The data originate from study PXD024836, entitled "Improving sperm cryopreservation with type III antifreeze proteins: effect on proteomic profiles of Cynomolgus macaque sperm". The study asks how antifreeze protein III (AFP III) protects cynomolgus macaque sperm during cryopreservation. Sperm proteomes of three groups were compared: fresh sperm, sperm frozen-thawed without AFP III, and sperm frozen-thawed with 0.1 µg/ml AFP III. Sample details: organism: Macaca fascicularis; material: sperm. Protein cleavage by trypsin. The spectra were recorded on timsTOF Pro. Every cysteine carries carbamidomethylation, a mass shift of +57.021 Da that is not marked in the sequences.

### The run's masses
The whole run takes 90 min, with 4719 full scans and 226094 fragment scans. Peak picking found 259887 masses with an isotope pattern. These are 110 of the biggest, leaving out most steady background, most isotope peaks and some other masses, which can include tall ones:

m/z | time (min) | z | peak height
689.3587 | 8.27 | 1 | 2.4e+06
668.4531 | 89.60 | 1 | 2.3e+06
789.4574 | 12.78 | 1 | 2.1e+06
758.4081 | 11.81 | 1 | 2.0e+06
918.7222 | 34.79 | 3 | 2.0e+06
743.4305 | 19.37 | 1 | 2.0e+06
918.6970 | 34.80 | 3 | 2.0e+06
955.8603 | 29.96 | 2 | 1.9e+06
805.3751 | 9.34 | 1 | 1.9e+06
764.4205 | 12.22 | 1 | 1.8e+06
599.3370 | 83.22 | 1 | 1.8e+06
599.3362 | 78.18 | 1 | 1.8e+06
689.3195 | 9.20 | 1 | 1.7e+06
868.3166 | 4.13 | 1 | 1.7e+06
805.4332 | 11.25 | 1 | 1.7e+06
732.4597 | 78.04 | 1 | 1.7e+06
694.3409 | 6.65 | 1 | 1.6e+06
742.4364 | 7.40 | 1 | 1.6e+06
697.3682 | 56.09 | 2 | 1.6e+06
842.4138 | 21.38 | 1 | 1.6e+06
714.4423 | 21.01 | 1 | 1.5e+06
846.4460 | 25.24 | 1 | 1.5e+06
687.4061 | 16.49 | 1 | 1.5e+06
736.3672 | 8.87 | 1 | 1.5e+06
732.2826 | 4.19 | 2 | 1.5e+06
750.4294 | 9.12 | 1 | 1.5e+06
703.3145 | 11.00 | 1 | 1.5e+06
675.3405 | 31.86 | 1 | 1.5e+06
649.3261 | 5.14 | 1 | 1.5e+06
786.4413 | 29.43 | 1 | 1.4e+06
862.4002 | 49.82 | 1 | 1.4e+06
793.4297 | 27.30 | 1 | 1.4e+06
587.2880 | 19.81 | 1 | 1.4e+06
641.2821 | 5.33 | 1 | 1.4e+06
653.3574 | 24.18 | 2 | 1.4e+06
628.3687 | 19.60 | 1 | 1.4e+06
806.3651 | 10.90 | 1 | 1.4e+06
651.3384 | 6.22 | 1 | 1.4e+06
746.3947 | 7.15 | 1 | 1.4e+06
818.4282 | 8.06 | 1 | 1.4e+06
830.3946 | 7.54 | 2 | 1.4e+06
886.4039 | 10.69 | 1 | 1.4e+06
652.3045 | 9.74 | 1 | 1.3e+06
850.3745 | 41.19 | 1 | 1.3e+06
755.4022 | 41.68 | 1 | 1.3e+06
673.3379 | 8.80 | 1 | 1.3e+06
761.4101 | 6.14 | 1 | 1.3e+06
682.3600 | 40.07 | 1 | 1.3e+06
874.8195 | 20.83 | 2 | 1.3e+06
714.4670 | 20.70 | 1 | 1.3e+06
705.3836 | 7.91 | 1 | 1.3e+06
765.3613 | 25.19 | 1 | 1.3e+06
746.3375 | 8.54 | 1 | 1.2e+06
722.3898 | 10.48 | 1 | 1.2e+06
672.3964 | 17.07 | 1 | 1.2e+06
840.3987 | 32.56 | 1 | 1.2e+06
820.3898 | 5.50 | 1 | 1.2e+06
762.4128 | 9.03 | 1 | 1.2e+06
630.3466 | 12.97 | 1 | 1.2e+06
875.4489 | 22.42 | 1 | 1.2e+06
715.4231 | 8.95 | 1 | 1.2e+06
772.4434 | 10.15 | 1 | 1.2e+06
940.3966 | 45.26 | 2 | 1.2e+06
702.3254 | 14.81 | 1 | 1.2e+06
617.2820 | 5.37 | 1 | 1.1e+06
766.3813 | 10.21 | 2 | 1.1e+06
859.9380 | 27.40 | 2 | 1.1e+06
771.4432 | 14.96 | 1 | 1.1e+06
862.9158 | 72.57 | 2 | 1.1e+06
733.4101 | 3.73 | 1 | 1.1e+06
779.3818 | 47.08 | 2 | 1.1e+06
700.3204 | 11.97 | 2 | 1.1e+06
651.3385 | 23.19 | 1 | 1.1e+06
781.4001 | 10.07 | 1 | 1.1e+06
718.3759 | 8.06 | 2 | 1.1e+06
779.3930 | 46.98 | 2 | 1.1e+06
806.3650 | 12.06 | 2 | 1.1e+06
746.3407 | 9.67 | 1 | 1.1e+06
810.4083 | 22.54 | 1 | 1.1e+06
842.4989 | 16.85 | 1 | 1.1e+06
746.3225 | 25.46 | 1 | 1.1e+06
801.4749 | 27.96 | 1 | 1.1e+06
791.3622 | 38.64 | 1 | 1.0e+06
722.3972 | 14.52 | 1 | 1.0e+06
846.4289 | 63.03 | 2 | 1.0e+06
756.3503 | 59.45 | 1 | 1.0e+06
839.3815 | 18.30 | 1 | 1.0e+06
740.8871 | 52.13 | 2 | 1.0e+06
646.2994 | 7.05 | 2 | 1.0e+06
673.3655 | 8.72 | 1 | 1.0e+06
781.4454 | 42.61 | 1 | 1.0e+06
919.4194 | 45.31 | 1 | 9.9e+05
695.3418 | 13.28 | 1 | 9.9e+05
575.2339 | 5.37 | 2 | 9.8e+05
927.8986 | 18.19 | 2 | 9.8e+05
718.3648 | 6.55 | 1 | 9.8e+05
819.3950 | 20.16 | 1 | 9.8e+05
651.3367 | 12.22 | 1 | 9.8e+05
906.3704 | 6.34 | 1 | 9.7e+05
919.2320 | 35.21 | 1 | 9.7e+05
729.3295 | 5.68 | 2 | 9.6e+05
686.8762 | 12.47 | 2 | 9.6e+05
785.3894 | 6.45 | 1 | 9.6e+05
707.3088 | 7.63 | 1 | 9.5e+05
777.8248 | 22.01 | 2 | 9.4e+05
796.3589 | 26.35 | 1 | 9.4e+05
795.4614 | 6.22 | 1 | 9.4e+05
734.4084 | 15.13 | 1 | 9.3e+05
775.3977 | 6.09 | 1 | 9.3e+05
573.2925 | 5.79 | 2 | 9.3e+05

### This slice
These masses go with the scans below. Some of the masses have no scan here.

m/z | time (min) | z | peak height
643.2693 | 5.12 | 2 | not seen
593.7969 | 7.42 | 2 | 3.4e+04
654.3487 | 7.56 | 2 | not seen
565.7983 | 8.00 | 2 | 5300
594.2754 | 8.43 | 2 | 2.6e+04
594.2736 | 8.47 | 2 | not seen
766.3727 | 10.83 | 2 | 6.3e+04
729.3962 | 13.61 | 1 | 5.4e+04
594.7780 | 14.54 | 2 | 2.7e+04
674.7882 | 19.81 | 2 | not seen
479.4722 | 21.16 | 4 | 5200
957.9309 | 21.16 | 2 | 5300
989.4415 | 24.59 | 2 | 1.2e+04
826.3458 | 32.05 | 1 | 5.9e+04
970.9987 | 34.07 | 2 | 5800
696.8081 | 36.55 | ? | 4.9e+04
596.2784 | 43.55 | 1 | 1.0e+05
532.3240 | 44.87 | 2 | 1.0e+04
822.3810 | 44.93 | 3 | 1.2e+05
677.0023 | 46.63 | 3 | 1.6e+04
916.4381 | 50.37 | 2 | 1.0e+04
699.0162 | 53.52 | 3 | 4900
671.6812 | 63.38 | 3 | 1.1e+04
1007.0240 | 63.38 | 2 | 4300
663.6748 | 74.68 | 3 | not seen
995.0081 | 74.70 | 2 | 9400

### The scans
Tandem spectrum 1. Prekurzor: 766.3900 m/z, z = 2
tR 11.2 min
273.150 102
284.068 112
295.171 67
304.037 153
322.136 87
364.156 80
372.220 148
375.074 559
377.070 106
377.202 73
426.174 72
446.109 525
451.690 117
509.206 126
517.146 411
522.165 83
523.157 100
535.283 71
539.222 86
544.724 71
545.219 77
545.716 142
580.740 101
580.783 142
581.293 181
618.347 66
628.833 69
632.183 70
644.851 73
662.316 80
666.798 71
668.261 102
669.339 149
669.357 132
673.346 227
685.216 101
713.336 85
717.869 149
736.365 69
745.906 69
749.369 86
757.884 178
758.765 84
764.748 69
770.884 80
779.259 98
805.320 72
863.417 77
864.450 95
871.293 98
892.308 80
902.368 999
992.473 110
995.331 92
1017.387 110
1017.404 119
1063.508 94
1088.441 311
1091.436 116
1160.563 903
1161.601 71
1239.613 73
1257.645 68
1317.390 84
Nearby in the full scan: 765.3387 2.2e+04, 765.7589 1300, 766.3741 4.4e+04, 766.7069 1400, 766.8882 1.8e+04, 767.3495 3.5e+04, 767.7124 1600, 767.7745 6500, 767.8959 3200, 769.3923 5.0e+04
Interpreted peaks: 377.202 is y3; 618.347 is y6; 992.473 is y10; 1063.508 is y11; 1160.563 is y12; 580.783 is y12^2+; 644.851 is y13^2+; 673.346 is y14^2+; 372.220 is b4; 669.357 is b7; 628.833 is b14^2+; 1239.613 is b14-NH3; 757.884 is parent-NH3^2+
Likeliest peptide: VSGKPAESSAVAATEK, secure

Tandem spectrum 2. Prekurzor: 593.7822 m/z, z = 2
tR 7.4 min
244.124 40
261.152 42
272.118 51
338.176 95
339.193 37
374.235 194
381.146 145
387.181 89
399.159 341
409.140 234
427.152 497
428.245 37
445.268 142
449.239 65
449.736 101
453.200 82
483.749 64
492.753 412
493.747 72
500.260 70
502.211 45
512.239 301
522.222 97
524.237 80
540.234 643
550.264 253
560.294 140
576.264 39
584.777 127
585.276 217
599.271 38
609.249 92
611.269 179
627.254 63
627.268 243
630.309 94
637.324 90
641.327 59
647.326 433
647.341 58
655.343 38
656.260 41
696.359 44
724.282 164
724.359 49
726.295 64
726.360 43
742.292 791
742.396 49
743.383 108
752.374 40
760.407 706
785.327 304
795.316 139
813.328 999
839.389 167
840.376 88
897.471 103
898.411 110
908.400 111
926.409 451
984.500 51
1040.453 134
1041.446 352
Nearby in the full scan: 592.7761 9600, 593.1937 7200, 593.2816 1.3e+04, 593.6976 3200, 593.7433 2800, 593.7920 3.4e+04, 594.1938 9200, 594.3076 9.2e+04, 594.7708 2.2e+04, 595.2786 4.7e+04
Interpreted peaks: 261.152 is y2; 374.235 is y3; 445.268 is y4; 560.294 is y5; 647.326 is y6; 760.407 is y7; 897.471 is y8; 449.239 is y8^2+; 984.500 is y9; 492.753 is y9^2+; 550.264 is y10^2+; 427.152 is b4; 540.234 is b5; 627.268 is b6; 742.292 is b7; 813.328 is b8; 926.409 is b9; 1040.453 is b10; 244.124 is y2-NH3; 428.245 is y4-NH3; 630.309 is y6-NH3; 742.396 is y7-H2O; 743.383 is y7-NH3; 483.749 is y9-H2O^2+; 409.140 is b4-H2O; 522.222 is b5-H2O; 609.249 is b6-H2O; 724.282 is b7-H2O; 795.316 is b8-H2O; 908.400 is b9-H2O; 399.159 is a4; 512.239 is a5; 599.271 is a6; 898.411 is a9; 584.777 is parent-H2O^2+; 585.276 is parent-NH3^2+; 338.176 is int. SHL; 387.181 is int. LSDA
Likeliest peptide: SDSHLSDALNK, secure

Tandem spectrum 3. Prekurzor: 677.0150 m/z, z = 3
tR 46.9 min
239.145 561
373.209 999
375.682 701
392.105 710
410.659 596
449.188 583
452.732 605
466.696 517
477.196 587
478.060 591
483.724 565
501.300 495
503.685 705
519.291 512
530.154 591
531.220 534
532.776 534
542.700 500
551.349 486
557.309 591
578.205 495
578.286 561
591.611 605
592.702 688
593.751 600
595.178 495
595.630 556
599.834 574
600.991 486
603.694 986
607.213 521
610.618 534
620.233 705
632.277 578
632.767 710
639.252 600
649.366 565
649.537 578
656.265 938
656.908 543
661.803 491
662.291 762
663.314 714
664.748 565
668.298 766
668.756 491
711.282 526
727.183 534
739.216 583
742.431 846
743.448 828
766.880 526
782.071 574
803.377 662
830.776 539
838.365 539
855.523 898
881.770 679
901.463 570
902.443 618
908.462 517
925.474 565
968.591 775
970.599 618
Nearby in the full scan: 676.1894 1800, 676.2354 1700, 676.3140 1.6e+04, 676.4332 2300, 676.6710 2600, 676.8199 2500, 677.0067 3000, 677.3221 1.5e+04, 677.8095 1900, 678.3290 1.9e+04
Interpreted peaks: 373.209 is y3; 501.300 is y4; 742.431 is y6; 855.523 is y7; 968.591 is y8; 649.366 is y11^2+; 901.463 is y15^2+
Likeliest peptide: VQM(ox)EDIAEELLLQKPEK, probable

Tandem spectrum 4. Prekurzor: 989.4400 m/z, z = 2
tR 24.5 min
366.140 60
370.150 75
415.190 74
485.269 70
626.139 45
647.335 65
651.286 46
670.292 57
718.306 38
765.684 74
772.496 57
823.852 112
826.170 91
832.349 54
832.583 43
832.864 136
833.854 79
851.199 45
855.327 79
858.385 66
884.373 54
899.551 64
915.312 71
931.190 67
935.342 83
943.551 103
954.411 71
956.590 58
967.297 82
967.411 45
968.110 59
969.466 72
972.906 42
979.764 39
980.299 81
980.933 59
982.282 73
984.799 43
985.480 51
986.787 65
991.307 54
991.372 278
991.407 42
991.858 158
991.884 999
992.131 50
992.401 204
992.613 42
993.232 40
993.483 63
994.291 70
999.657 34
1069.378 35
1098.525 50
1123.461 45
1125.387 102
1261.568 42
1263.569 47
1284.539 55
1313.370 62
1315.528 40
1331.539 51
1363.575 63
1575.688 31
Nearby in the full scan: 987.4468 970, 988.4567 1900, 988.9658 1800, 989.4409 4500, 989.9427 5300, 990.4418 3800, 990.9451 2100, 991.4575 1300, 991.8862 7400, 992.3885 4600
Interpreted peaks: 1123.461 is y9; 1331.539 is y11; 647.335 is b6; 1098.525 is b10; 1261.568 is b11; 980.933 is parent-NH3^2+
Likeliest peptide: TLTPAYHAENYSPEDNR, outside chance

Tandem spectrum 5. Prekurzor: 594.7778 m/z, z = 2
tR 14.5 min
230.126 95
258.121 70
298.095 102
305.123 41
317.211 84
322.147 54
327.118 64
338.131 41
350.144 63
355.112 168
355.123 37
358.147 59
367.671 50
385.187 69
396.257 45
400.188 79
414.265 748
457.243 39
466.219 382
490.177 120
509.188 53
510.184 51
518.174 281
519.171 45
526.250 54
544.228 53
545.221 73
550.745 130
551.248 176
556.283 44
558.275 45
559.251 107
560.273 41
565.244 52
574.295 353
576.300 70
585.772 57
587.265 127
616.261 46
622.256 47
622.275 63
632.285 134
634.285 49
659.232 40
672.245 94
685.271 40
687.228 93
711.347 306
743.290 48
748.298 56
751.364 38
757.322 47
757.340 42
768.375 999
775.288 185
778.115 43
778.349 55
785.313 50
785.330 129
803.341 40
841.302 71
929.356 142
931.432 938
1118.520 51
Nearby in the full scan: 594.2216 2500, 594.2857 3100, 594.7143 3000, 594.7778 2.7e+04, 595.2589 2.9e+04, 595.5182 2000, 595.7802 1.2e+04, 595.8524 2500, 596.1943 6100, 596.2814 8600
Interpreted peaks: 317.211 is y3; 414.265 is y4; 574.295 is y5; 711.347 is y6; 768.375 is y7; 931.432 is y8; 466.219 is y8^2+; 559.251 is y9^2+; 258.121 is b2; 775.288 is b6; 929.356 is b8; 396.257 is y4-H2O; 550.745 is y9-NH3^2+; 230.126 is a2; 585.772 is parent-H2O^2+; 298.095 is int. HC; 350.144 is int. WY; 355.112 is int. GHC; 358.147 is int. YGH; 518.174 is int. YGHC; 551.248 is y9-NH3^2+ M+1
Likeliest peptide: AWYGHCPGLK, secure

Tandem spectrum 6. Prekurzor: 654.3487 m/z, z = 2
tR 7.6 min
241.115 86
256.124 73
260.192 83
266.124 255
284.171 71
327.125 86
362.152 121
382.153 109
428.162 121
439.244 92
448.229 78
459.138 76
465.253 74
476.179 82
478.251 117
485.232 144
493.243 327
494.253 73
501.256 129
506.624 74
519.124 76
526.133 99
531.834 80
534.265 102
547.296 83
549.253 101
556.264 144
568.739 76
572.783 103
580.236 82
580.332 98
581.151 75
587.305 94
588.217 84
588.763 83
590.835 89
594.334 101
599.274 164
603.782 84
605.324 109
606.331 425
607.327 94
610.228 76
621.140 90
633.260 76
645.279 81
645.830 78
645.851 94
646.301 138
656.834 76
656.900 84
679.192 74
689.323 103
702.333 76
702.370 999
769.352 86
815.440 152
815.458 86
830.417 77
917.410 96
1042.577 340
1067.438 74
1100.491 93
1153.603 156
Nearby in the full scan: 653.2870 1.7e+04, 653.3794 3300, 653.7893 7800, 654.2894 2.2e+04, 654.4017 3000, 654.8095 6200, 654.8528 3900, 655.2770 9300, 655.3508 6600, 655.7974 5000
Interpreted peaks: 605.324 is y7; 702.370 is y8; 815.458 is y9; 1042.577 is y11; 266.124 is b2; 493.243 is b4; 606.331 is b5; 587.305 is y7-H2O; 1153.603 is y12-NH3; 362.152 is b3-H2O; 501.256 is b10-H2O^2+; 572.783 is b12-NH3^2+; 465.253 is a4; 645.851 is parent-NH3^2+; 485.232 is int. PASTGA
Likeliest peptide: HQNIIPASTGAAK, favoured

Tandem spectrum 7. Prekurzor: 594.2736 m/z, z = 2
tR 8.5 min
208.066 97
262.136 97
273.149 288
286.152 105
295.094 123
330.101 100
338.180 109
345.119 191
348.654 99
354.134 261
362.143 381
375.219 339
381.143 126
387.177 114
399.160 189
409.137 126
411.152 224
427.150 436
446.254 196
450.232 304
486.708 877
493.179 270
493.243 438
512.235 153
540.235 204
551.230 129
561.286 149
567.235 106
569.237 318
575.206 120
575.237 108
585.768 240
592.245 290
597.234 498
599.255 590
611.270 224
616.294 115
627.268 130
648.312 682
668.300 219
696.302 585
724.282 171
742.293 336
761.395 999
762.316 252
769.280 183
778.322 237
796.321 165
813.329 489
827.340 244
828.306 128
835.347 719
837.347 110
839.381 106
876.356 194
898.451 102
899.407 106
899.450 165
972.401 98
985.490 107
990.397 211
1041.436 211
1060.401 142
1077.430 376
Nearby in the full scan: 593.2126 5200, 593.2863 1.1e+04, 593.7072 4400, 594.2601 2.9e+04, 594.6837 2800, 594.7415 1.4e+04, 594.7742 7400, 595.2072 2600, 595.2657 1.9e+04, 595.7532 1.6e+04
Compared with scan 2, the neutral mass is about 0.98 Da heavier. Recurring here: that scan's b4, b5, b6, b7 and b8. Moved by the same mass: scan 2's b10 to 1041.436, y2 to 262.136, y3 to 375.219, y4 to 446.254, y5 to 561.286.
Interpreted peaks: 262.136 is y2; 375.219 is y3; 446.254 is y4; 561.286 is y5; 648.312 is y6; 761.395 is y7; 898.451 is y8; 985.490 is y9; 493.243 is y9^2+; 427.150 is b4; 540.235 is b5; 627.268 is b6; 742.293 is b7; 813.329 is b8; 1041.436 is b10; 409.137 is b4-H2O; 724.282 is b7-H2O; 399.160 is a4; 338.180 is int. SHL
Likeliest peptide: SDSHLSDALN(deam)K, secure

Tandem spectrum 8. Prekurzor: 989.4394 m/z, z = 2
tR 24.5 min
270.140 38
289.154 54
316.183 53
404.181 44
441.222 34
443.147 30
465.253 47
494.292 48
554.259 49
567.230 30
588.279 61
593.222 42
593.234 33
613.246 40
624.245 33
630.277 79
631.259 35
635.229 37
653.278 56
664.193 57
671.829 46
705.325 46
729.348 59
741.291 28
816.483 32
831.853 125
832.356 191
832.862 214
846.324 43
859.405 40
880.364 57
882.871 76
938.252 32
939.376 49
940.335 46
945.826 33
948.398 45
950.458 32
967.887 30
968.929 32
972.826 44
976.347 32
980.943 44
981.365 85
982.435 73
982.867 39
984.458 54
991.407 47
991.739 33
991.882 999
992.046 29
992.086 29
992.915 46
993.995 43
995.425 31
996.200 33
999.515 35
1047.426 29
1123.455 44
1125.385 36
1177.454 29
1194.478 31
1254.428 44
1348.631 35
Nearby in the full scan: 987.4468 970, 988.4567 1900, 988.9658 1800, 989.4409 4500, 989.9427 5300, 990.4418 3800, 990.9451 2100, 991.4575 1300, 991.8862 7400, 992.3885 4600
Interpreted peaks: 289.154 is y2; 404.181 is y3; 630.277 is y5; 880.364 is y7; 1123.455 is y9; 1194.478 is y10; 831.853 is y14^2+; 316.183 is b3; 984.458 is b9; 613.246 is y5-NH3; 1177.454 is y10-NH3; 980.943 is parent-NH3^2+; 832.356 is y14^2+ M+1; 832.862 is y14^2+ M+2
Likeliest peptide: TLTPAYHAENYSPEDNR, favoured

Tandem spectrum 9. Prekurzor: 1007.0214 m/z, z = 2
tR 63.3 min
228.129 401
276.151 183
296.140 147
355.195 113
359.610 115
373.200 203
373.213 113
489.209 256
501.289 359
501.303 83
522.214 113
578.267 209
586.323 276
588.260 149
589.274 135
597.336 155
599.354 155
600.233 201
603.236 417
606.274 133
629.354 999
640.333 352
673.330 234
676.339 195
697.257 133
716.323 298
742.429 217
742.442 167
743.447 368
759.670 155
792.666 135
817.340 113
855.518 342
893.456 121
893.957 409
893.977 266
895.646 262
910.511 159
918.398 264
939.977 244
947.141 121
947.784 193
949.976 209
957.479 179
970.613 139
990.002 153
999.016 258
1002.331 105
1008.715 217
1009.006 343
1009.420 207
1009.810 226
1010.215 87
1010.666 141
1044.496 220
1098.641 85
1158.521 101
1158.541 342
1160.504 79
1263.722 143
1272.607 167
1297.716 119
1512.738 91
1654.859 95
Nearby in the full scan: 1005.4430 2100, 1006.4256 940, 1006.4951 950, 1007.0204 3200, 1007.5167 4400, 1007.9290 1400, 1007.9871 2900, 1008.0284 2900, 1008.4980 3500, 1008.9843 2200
Against scan 3, this peptide measures about 15.99 Da lighter. Recurring here: scan 3's y3, y4, y6 and y7. Shifted by that mass, divided by the ion's charge: scan 3's y15^2+ to 893.456.
Interpreted peaks: 276.151 is y2; 373.213 is y3; 501.303 is y4; 629.354 is y5; 742.442 is y6; 855.518 is y7; 1297.716 is y11; 1654.859 is y14; 893.456 is y15^2+; 957.479 is y16^2+; 228.129 is b2; 603.236 is b5; 716.323 is b6; 1158.541 is b10; 1512.738 is b13; 355.195 is y3-H2O
Likeliest peptide: VQMEDIAEELLLQKPEK, secure

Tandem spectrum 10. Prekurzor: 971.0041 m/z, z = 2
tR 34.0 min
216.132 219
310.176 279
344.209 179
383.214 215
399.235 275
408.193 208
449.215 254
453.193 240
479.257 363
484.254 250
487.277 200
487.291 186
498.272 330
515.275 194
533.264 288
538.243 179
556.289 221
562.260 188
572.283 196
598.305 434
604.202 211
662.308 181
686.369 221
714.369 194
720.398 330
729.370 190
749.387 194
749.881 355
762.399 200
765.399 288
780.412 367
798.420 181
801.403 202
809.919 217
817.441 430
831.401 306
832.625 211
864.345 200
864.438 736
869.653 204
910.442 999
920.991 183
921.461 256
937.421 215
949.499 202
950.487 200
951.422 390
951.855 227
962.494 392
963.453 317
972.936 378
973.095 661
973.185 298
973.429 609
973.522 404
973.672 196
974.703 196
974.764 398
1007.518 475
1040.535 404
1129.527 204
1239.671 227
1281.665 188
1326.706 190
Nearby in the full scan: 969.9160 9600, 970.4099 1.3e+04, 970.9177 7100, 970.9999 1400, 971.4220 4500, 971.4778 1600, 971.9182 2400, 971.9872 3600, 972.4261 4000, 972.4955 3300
Interpreted peaks: 310.176 is y2; 910.442 is y7; 749.387 is y13^2+; 515.275 is b5; 798.420 is b8-H2O; 1239.671 is b12-NH3; 487.291 is a5; 962.494 is parent-NH3^2+
Likeliest peptide: TLQTATSLSKPQMIMYK, probable

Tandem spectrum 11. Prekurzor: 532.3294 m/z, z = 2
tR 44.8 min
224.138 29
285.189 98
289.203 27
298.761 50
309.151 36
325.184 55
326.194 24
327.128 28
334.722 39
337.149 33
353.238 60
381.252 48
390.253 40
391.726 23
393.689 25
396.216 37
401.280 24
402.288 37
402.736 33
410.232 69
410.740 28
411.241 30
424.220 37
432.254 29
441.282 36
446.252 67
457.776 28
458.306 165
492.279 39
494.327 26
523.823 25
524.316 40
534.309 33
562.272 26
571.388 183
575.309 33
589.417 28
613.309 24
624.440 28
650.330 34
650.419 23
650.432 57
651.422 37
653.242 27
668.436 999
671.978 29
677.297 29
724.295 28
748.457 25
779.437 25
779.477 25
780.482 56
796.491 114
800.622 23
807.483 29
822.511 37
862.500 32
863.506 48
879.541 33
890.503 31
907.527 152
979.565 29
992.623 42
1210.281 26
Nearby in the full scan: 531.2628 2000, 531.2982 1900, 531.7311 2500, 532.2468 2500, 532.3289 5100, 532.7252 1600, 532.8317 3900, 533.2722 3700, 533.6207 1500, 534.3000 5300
Interpreted peaks: 401.280 is y3; 458.306 is y4; 571.388 is y5; 668.436 is y6; 334.722 is y6^2+; 796.491 is y7; 879.541 is y8; 992.623 is y9; 396.216 is b4; 441.282 is y4-NH3; 651.422 is y6-NH3; 779.477 is y7-NH3; 862.500 is y8-NH3; 523.823 is parent-NH3^2+; 309.151 is int. T(-h2o)QP; 325.184 is int. LT(-h2o)Q; 494.327 is int. PLGLL
Likeliest peptide: ALT(-h2o)QPLGLLR, probable

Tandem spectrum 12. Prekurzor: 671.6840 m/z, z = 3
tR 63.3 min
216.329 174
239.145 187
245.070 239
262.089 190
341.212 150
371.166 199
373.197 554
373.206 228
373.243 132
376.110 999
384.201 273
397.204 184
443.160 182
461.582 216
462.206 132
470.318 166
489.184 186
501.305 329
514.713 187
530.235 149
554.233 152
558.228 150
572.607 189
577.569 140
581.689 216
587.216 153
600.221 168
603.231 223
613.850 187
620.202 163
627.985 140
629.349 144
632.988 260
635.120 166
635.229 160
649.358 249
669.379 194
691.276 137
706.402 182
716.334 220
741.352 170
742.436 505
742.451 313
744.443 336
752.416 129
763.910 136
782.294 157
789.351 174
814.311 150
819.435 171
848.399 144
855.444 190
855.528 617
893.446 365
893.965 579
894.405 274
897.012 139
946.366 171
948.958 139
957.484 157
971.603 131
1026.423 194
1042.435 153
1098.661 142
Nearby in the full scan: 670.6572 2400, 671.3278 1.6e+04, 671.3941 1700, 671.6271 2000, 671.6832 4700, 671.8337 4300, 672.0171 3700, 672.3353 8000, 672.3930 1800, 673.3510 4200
The same neutral mass as scan 9, at another charge and at about the same time. Shared peaks include scan 9's b6, y3, y4, y6, y7 and y16^2+.
Interpreted peaks: 373.206 is y3; 501.305 is y4; 742.451 is y6; 855.528 is y7; 613.850 is y10^2+; 957.484 is y16^2+; 716.334 is b6; 819.435 is y14-NH3^2+
Likeliest peptide: VQMEDIAEELLLQKPEK, probable

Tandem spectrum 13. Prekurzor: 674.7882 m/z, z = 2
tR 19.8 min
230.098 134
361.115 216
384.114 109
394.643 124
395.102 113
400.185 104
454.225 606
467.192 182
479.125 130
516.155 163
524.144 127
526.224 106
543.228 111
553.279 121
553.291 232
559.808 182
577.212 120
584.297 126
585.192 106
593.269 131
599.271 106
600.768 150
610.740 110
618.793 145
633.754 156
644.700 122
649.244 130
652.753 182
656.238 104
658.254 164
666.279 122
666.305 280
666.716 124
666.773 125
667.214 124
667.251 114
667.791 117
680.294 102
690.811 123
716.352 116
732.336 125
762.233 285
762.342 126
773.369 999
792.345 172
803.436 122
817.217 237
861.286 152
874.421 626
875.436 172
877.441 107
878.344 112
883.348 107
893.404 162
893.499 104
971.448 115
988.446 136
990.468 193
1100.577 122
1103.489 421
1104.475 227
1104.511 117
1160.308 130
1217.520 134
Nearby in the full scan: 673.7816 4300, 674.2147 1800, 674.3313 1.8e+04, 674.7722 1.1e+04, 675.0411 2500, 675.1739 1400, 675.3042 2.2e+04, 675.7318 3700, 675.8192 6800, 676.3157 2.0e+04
Interpreted peaks: 454.225 is y4; 553.291 is y5; 716.352 is y6; 773.369 is y7; 874.421 is y8; 1103.489 is y10; 1217.520 is y11; 361.115 is b3; 666.279 is parent-NH3^2+
Likeliest peptide: MNDNTGYVSGYK, secure

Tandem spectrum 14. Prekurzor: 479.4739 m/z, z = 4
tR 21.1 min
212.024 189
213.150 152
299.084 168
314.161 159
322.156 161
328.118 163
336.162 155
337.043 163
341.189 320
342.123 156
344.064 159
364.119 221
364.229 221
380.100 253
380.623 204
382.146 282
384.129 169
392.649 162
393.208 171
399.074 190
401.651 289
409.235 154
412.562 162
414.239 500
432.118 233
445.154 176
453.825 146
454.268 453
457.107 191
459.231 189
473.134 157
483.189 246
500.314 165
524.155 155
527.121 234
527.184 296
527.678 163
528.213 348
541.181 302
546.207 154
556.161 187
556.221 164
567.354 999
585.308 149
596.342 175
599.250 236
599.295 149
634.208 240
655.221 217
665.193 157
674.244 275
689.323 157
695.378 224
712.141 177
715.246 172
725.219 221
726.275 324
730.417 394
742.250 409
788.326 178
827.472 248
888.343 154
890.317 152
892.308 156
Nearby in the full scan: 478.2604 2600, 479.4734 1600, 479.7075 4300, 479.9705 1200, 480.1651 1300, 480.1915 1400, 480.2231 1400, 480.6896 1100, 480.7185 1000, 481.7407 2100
Interpreted peaks: 341.189 is y3; 454.268 is y4; 567.354 is y5; 730.417 is y6; 827.472 is y7; 414.239 is y7^2+; 742.250 is b6; 473.134 is b4-NH3; 725.219 is b6-NH3; 364.229 is int. LLH; 528.213 is int. QHDF
Likeliest peptide: SNCQHDFQAPYLLHGK, probable

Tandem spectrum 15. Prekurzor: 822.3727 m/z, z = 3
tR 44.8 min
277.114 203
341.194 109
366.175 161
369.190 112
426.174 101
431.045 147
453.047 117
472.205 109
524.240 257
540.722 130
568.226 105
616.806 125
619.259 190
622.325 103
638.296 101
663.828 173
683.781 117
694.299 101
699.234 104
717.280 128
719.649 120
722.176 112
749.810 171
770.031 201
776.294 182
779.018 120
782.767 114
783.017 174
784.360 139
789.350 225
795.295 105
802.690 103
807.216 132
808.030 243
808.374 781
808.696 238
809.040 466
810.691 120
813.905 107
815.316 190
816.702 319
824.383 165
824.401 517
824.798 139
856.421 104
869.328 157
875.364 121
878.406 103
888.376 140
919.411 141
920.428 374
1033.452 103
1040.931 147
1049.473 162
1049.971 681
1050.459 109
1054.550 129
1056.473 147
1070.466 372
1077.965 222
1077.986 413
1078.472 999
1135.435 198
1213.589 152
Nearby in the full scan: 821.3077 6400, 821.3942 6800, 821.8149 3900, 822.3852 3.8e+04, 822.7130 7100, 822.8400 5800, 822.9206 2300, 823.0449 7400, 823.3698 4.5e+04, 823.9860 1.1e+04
Interpreted peaks: 524.240 is y4; 789.350 is y6; 1135.435 is y9; 568.226 is y9^2+; 1049.473 is y17^2+; 1077.986 is y18^2+; 784.360 is y20^3+; 856.421 is b8; 1040.931 is y17-NH3^2+; 1213.589 is b11-H2O; 816.702 is parent-NH3^3+
Likeliest peptide: NPVGPGK(carb)YIFDVGCEQHGEYR, outside chance; else (carb)-NPVGPGKYIFDVGCEQHGEYR, outside chance
The fragments leave the site open.

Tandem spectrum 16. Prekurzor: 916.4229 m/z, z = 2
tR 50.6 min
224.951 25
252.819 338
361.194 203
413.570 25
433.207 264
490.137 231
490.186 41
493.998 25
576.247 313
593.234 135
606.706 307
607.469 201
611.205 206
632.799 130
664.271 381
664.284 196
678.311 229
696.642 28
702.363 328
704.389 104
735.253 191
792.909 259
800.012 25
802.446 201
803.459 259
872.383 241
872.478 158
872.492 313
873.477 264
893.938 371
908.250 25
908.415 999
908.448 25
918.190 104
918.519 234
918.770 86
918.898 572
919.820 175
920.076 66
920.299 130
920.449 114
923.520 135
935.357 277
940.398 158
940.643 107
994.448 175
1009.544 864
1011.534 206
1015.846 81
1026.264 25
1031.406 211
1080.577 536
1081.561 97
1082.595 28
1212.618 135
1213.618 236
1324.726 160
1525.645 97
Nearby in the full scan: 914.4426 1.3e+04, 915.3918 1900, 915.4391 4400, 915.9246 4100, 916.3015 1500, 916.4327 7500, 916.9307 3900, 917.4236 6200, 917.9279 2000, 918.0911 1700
Interpreted peaks: 872.492 is y8; 1009.544 is y9; 1080.577 is y10; 1324.726 is y12; 792.909 is y14^2+; 1031.406 is b9; 490.137 is b4-H2O
Likeliest peptide: CSEMLMAHAVTQLANR, uncertain

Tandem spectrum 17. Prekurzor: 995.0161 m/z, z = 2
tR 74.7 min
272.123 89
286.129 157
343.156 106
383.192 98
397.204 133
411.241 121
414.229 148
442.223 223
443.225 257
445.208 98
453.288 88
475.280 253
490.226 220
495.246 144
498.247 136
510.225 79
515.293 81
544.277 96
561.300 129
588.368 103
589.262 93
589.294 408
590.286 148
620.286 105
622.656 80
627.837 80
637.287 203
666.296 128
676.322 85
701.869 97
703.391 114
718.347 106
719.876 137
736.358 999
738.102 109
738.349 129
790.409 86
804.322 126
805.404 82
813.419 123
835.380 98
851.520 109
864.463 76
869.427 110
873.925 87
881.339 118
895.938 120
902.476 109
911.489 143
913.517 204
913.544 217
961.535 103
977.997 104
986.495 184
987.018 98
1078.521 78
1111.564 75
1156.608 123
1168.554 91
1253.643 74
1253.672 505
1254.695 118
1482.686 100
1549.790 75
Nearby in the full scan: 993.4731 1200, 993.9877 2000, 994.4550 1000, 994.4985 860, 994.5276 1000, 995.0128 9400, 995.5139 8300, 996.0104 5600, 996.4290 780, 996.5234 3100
Interpreted peaks: 475.280 is y4; 588.368 is y5; 703.391 is y6; 913.544 is y8; 1156.608 is y10; 1253.672 is y11; 895.938 is y16^2+; 442.223 is b5; 589.294 is b6; 736.358 is b7; 718.347 is b7-H2O; 414.229 is a5; 561.300 is a6; 986.495 is parent-NH3^2+; 272.123 is int. VDG; 343.156 is int. VDGA
Likeliest peptide: VVDGAFFPNEPLDLLSQK, secure

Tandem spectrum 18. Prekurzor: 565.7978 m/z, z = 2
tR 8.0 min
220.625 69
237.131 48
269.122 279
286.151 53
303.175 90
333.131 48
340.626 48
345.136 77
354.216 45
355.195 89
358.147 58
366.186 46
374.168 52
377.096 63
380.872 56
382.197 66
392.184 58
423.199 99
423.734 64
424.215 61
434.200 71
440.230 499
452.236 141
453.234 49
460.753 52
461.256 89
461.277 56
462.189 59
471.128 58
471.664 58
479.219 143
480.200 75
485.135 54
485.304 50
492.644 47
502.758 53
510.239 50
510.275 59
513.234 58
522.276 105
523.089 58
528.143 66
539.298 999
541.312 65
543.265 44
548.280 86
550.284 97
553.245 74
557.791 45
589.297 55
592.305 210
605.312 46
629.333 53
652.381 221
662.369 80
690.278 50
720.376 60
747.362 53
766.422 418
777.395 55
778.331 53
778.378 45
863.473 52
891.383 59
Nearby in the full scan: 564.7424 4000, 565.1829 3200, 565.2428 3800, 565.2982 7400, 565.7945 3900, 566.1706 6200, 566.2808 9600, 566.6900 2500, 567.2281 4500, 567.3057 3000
Interpreted peaks: 303.175 is y2; 440.230 is y3; 539.298 is y4; 652.381 is y5; 766.422 is y6; 863.473 is y7; 460.753 is y8^2+; 479.219 is b5; 592.305 is b6; 286.151 is y2-NH3; 522.276 is y4-NH3; 452.236 is y8-NH3^2+; 462.189 is b5-NH3; 237.131 is int. VH; 269.122 is int. GPN
Likeliest peptide: (pyro)-EVGPNIVHQR, favoured

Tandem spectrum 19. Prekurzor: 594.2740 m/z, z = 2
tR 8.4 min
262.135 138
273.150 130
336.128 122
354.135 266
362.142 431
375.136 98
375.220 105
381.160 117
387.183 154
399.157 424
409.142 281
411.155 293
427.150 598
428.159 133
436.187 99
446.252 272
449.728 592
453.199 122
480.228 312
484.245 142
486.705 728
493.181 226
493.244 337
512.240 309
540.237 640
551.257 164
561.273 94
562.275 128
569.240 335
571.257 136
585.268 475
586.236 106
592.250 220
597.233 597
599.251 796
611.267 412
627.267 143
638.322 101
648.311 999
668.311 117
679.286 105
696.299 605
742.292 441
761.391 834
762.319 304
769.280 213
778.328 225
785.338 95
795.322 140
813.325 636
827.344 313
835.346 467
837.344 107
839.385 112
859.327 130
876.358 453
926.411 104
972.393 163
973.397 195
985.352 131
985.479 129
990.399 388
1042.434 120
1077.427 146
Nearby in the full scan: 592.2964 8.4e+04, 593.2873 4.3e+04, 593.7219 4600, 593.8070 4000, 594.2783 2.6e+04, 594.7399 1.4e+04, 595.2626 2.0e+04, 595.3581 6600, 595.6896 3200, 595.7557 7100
The same precursor as scan 7 and at about the same time. Recurring here: scan 7's y2, y3, y4, y5, y6, y7, y9 and y9^2+.
Interpreted peaks: 262.135 is y2; 375.220 is y3; 446.252 is y4; 561.273 is y5; 648.311 is y6; 761.391 is y7; 449.728 is y8^2+; 985.479 is y9; 493.244 is y9^2+; 427.150 is b4; 540.237 is b5; 627.267 is b6; 742.292 is b7; 813.325 is b8; 926.411 is b9; 484.245 is y9-H2O^2+; 409.142 is b4-H2O; 795.322 is b8-H2O; 399.157 is a4; 512.240 is a5; 585.268 is parent-H2O^2+; 387.183 is int. LSDA; 453.199 is int. DSHL
Likeliest peptide: SDSHLSDALN(deam)K, secure

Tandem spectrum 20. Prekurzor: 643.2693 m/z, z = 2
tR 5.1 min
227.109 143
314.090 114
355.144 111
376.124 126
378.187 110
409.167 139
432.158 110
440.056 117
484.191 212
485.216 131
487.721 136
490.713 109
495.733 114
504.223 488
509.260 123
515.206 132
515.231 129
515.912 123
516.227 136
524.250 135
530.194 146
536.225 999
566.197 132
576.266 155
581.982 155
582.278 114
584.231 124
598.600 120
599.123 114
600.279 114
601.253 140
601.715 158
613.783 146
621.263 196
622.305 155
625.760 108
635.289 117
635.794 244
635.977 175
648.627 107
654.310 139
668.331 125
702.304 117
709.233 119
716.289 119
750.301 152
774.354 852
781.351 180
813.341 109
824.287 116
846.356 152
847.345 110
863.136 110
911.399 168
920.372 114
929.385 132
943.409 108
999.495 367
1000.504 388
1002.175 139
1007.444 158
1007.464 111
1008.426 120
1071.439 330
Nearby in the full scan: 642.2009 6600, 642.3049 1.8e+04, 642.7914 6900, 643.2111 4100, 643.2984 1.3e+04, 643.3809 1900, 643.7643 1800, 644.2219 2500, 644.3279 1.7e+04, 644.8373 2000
Interpreted peaks: none
Likeliest peptide: unidentified

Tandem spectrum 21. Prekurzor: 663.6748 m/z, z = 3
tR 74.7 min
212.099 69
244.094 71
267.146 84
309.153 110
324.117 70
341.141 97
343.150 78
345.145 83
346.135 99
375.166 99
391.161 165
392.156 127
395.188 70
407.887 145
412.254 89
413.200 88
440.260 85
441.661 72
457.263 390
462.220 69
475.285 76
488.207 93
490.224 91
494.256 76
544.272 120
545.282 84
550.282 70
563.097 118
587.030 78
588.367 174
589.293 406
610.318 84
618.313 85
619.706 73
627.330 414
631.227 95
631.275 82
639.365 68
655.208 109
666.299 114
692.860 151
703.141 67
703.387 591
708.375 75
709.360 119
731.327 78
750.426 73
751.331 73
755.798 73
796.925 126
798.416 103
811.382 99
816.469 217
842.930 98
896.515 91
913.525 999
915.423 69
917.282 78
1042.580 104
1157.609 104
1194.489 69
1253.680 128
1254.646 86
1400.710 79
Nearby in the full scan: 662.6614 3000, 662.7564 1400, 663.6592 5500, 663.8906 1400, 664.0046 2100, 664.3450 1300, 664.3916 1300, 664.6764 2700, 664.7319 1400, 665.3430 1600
Same neutral mass as scan 17, at another charge and at about the same time. Shared peaks include scan 17's b6, y4, y5, y6, y8 and y11.
Interpreted peaks: 475.285 is y4; 588.367 is y5; 703.387 is y6; 816.469 is y7; 913.525 is y8; 457.263 is y8^2+; 1042.580 is y9; 1253.680 is y11; 627.330 is y11^2+; 1400.710 is y12; 589.293 is b6; 896.515 is y8-NH3; 212.099 is int. PN; 341.141 is int. PNE; 488.207 is int. FPNE; 639.365 is int. PLDLLS; 666.299 is int. PNEPLD
Likeliest peptide: VVDGAFFPNEPLDLLSQK, probable

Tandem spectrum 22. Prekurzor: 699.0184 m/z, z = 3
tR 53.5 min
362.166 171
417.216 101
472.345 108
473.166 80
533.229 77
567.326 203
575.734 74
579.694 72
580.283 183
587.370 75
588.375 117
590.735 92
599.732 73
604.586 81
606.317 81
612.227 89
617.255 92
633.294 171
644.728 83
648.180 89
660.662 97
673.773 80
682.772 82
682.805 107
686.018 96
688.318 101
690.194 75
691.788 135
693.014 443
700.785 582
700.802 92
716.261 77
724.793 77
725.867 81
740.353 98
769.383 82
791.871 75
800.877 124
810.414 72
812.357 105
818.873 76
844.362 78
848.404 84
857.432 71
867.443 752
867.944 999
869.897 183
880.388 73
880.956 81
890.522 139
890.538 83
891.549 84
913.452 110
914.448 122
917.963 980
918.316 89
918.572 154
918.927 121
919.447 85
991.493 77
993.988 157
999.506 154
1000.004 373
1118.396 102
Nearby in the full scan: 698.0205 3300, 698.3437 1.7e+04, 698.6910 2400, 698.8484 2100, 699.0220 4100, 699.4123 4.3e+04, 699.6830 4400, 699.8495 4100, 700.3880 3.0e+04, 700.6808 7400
Interpreted peaks: 472.345 is y4; 587.370 is y5; 890.522 is y8; 567.326 is y10^2+; 725.867 is y13^2+; 769.383 is y14^2+; 867.443 is y16^2+; 917.963 is y17^2+; 999.506 is y18^2+; 362.166 is b3; 812.357 is b15^2+; 693.014 is parent-H2O^3+; 867.944 is y16^2+ M+1
Likeliest peptide: PYTPVSSDDDKGFVDLVIK, secure

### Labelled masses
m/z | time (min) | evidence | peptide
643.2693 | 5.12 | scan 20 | unknown
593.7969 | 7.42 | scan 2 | SDSHLSDALNK
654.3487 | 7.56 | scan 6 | HQNIIPASTGAAK (uncertain)
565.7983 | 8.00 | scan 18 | (pyro)-EVGPNIVHQR (uncertain)
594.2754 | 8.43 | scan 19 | SDSHLSDALN(deam)K
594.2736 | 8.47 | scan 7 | SDSHLSDALN(deam)K
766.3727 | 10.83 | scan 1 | VSGKPAESSAVAATEK
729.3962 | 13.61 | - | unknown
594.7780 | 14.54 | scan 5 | AWYGHCPGLK
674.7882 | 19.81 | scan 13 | MNDNTGYVSGYK
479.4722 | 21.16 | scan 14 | SNCQHDFQAPYLLHGK
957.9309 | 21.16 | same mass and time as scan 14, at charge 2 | SNCQHDFQAPYLLHGK
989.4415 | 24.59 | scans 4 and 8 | TLTPAYHAENYSPEDNR (uncertain)
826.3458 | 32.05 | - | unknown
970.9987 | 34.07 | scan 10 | TLQTATSLSKPQMIMYK
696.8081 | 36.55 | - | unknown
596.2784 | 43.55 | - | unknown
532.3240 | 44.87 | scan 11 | ALT(-h2o)QPLGLLR
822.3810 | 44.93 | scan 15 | NPVGPGK(carb)YIFDVGCEQHGEYR (only a guess)
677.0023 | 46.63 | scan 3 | VQM(ox)EDIAEELLLQKPEK
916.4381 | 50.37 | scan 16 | CSEMLMAHAVTQLANR (uncertain)
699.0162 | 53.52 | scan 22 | PYTPVSSDDDKGFVDLVIK
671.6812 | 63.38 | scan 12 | VQMEDIAEELLLQKPEK
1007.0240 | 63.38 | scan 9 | VQMEDIAEELLLQKPEK
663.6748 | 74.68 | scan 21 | VVDGAFFPNEPLDLLSQK
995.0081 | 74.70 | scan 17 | VVDGAFFPNEPLDLLSQK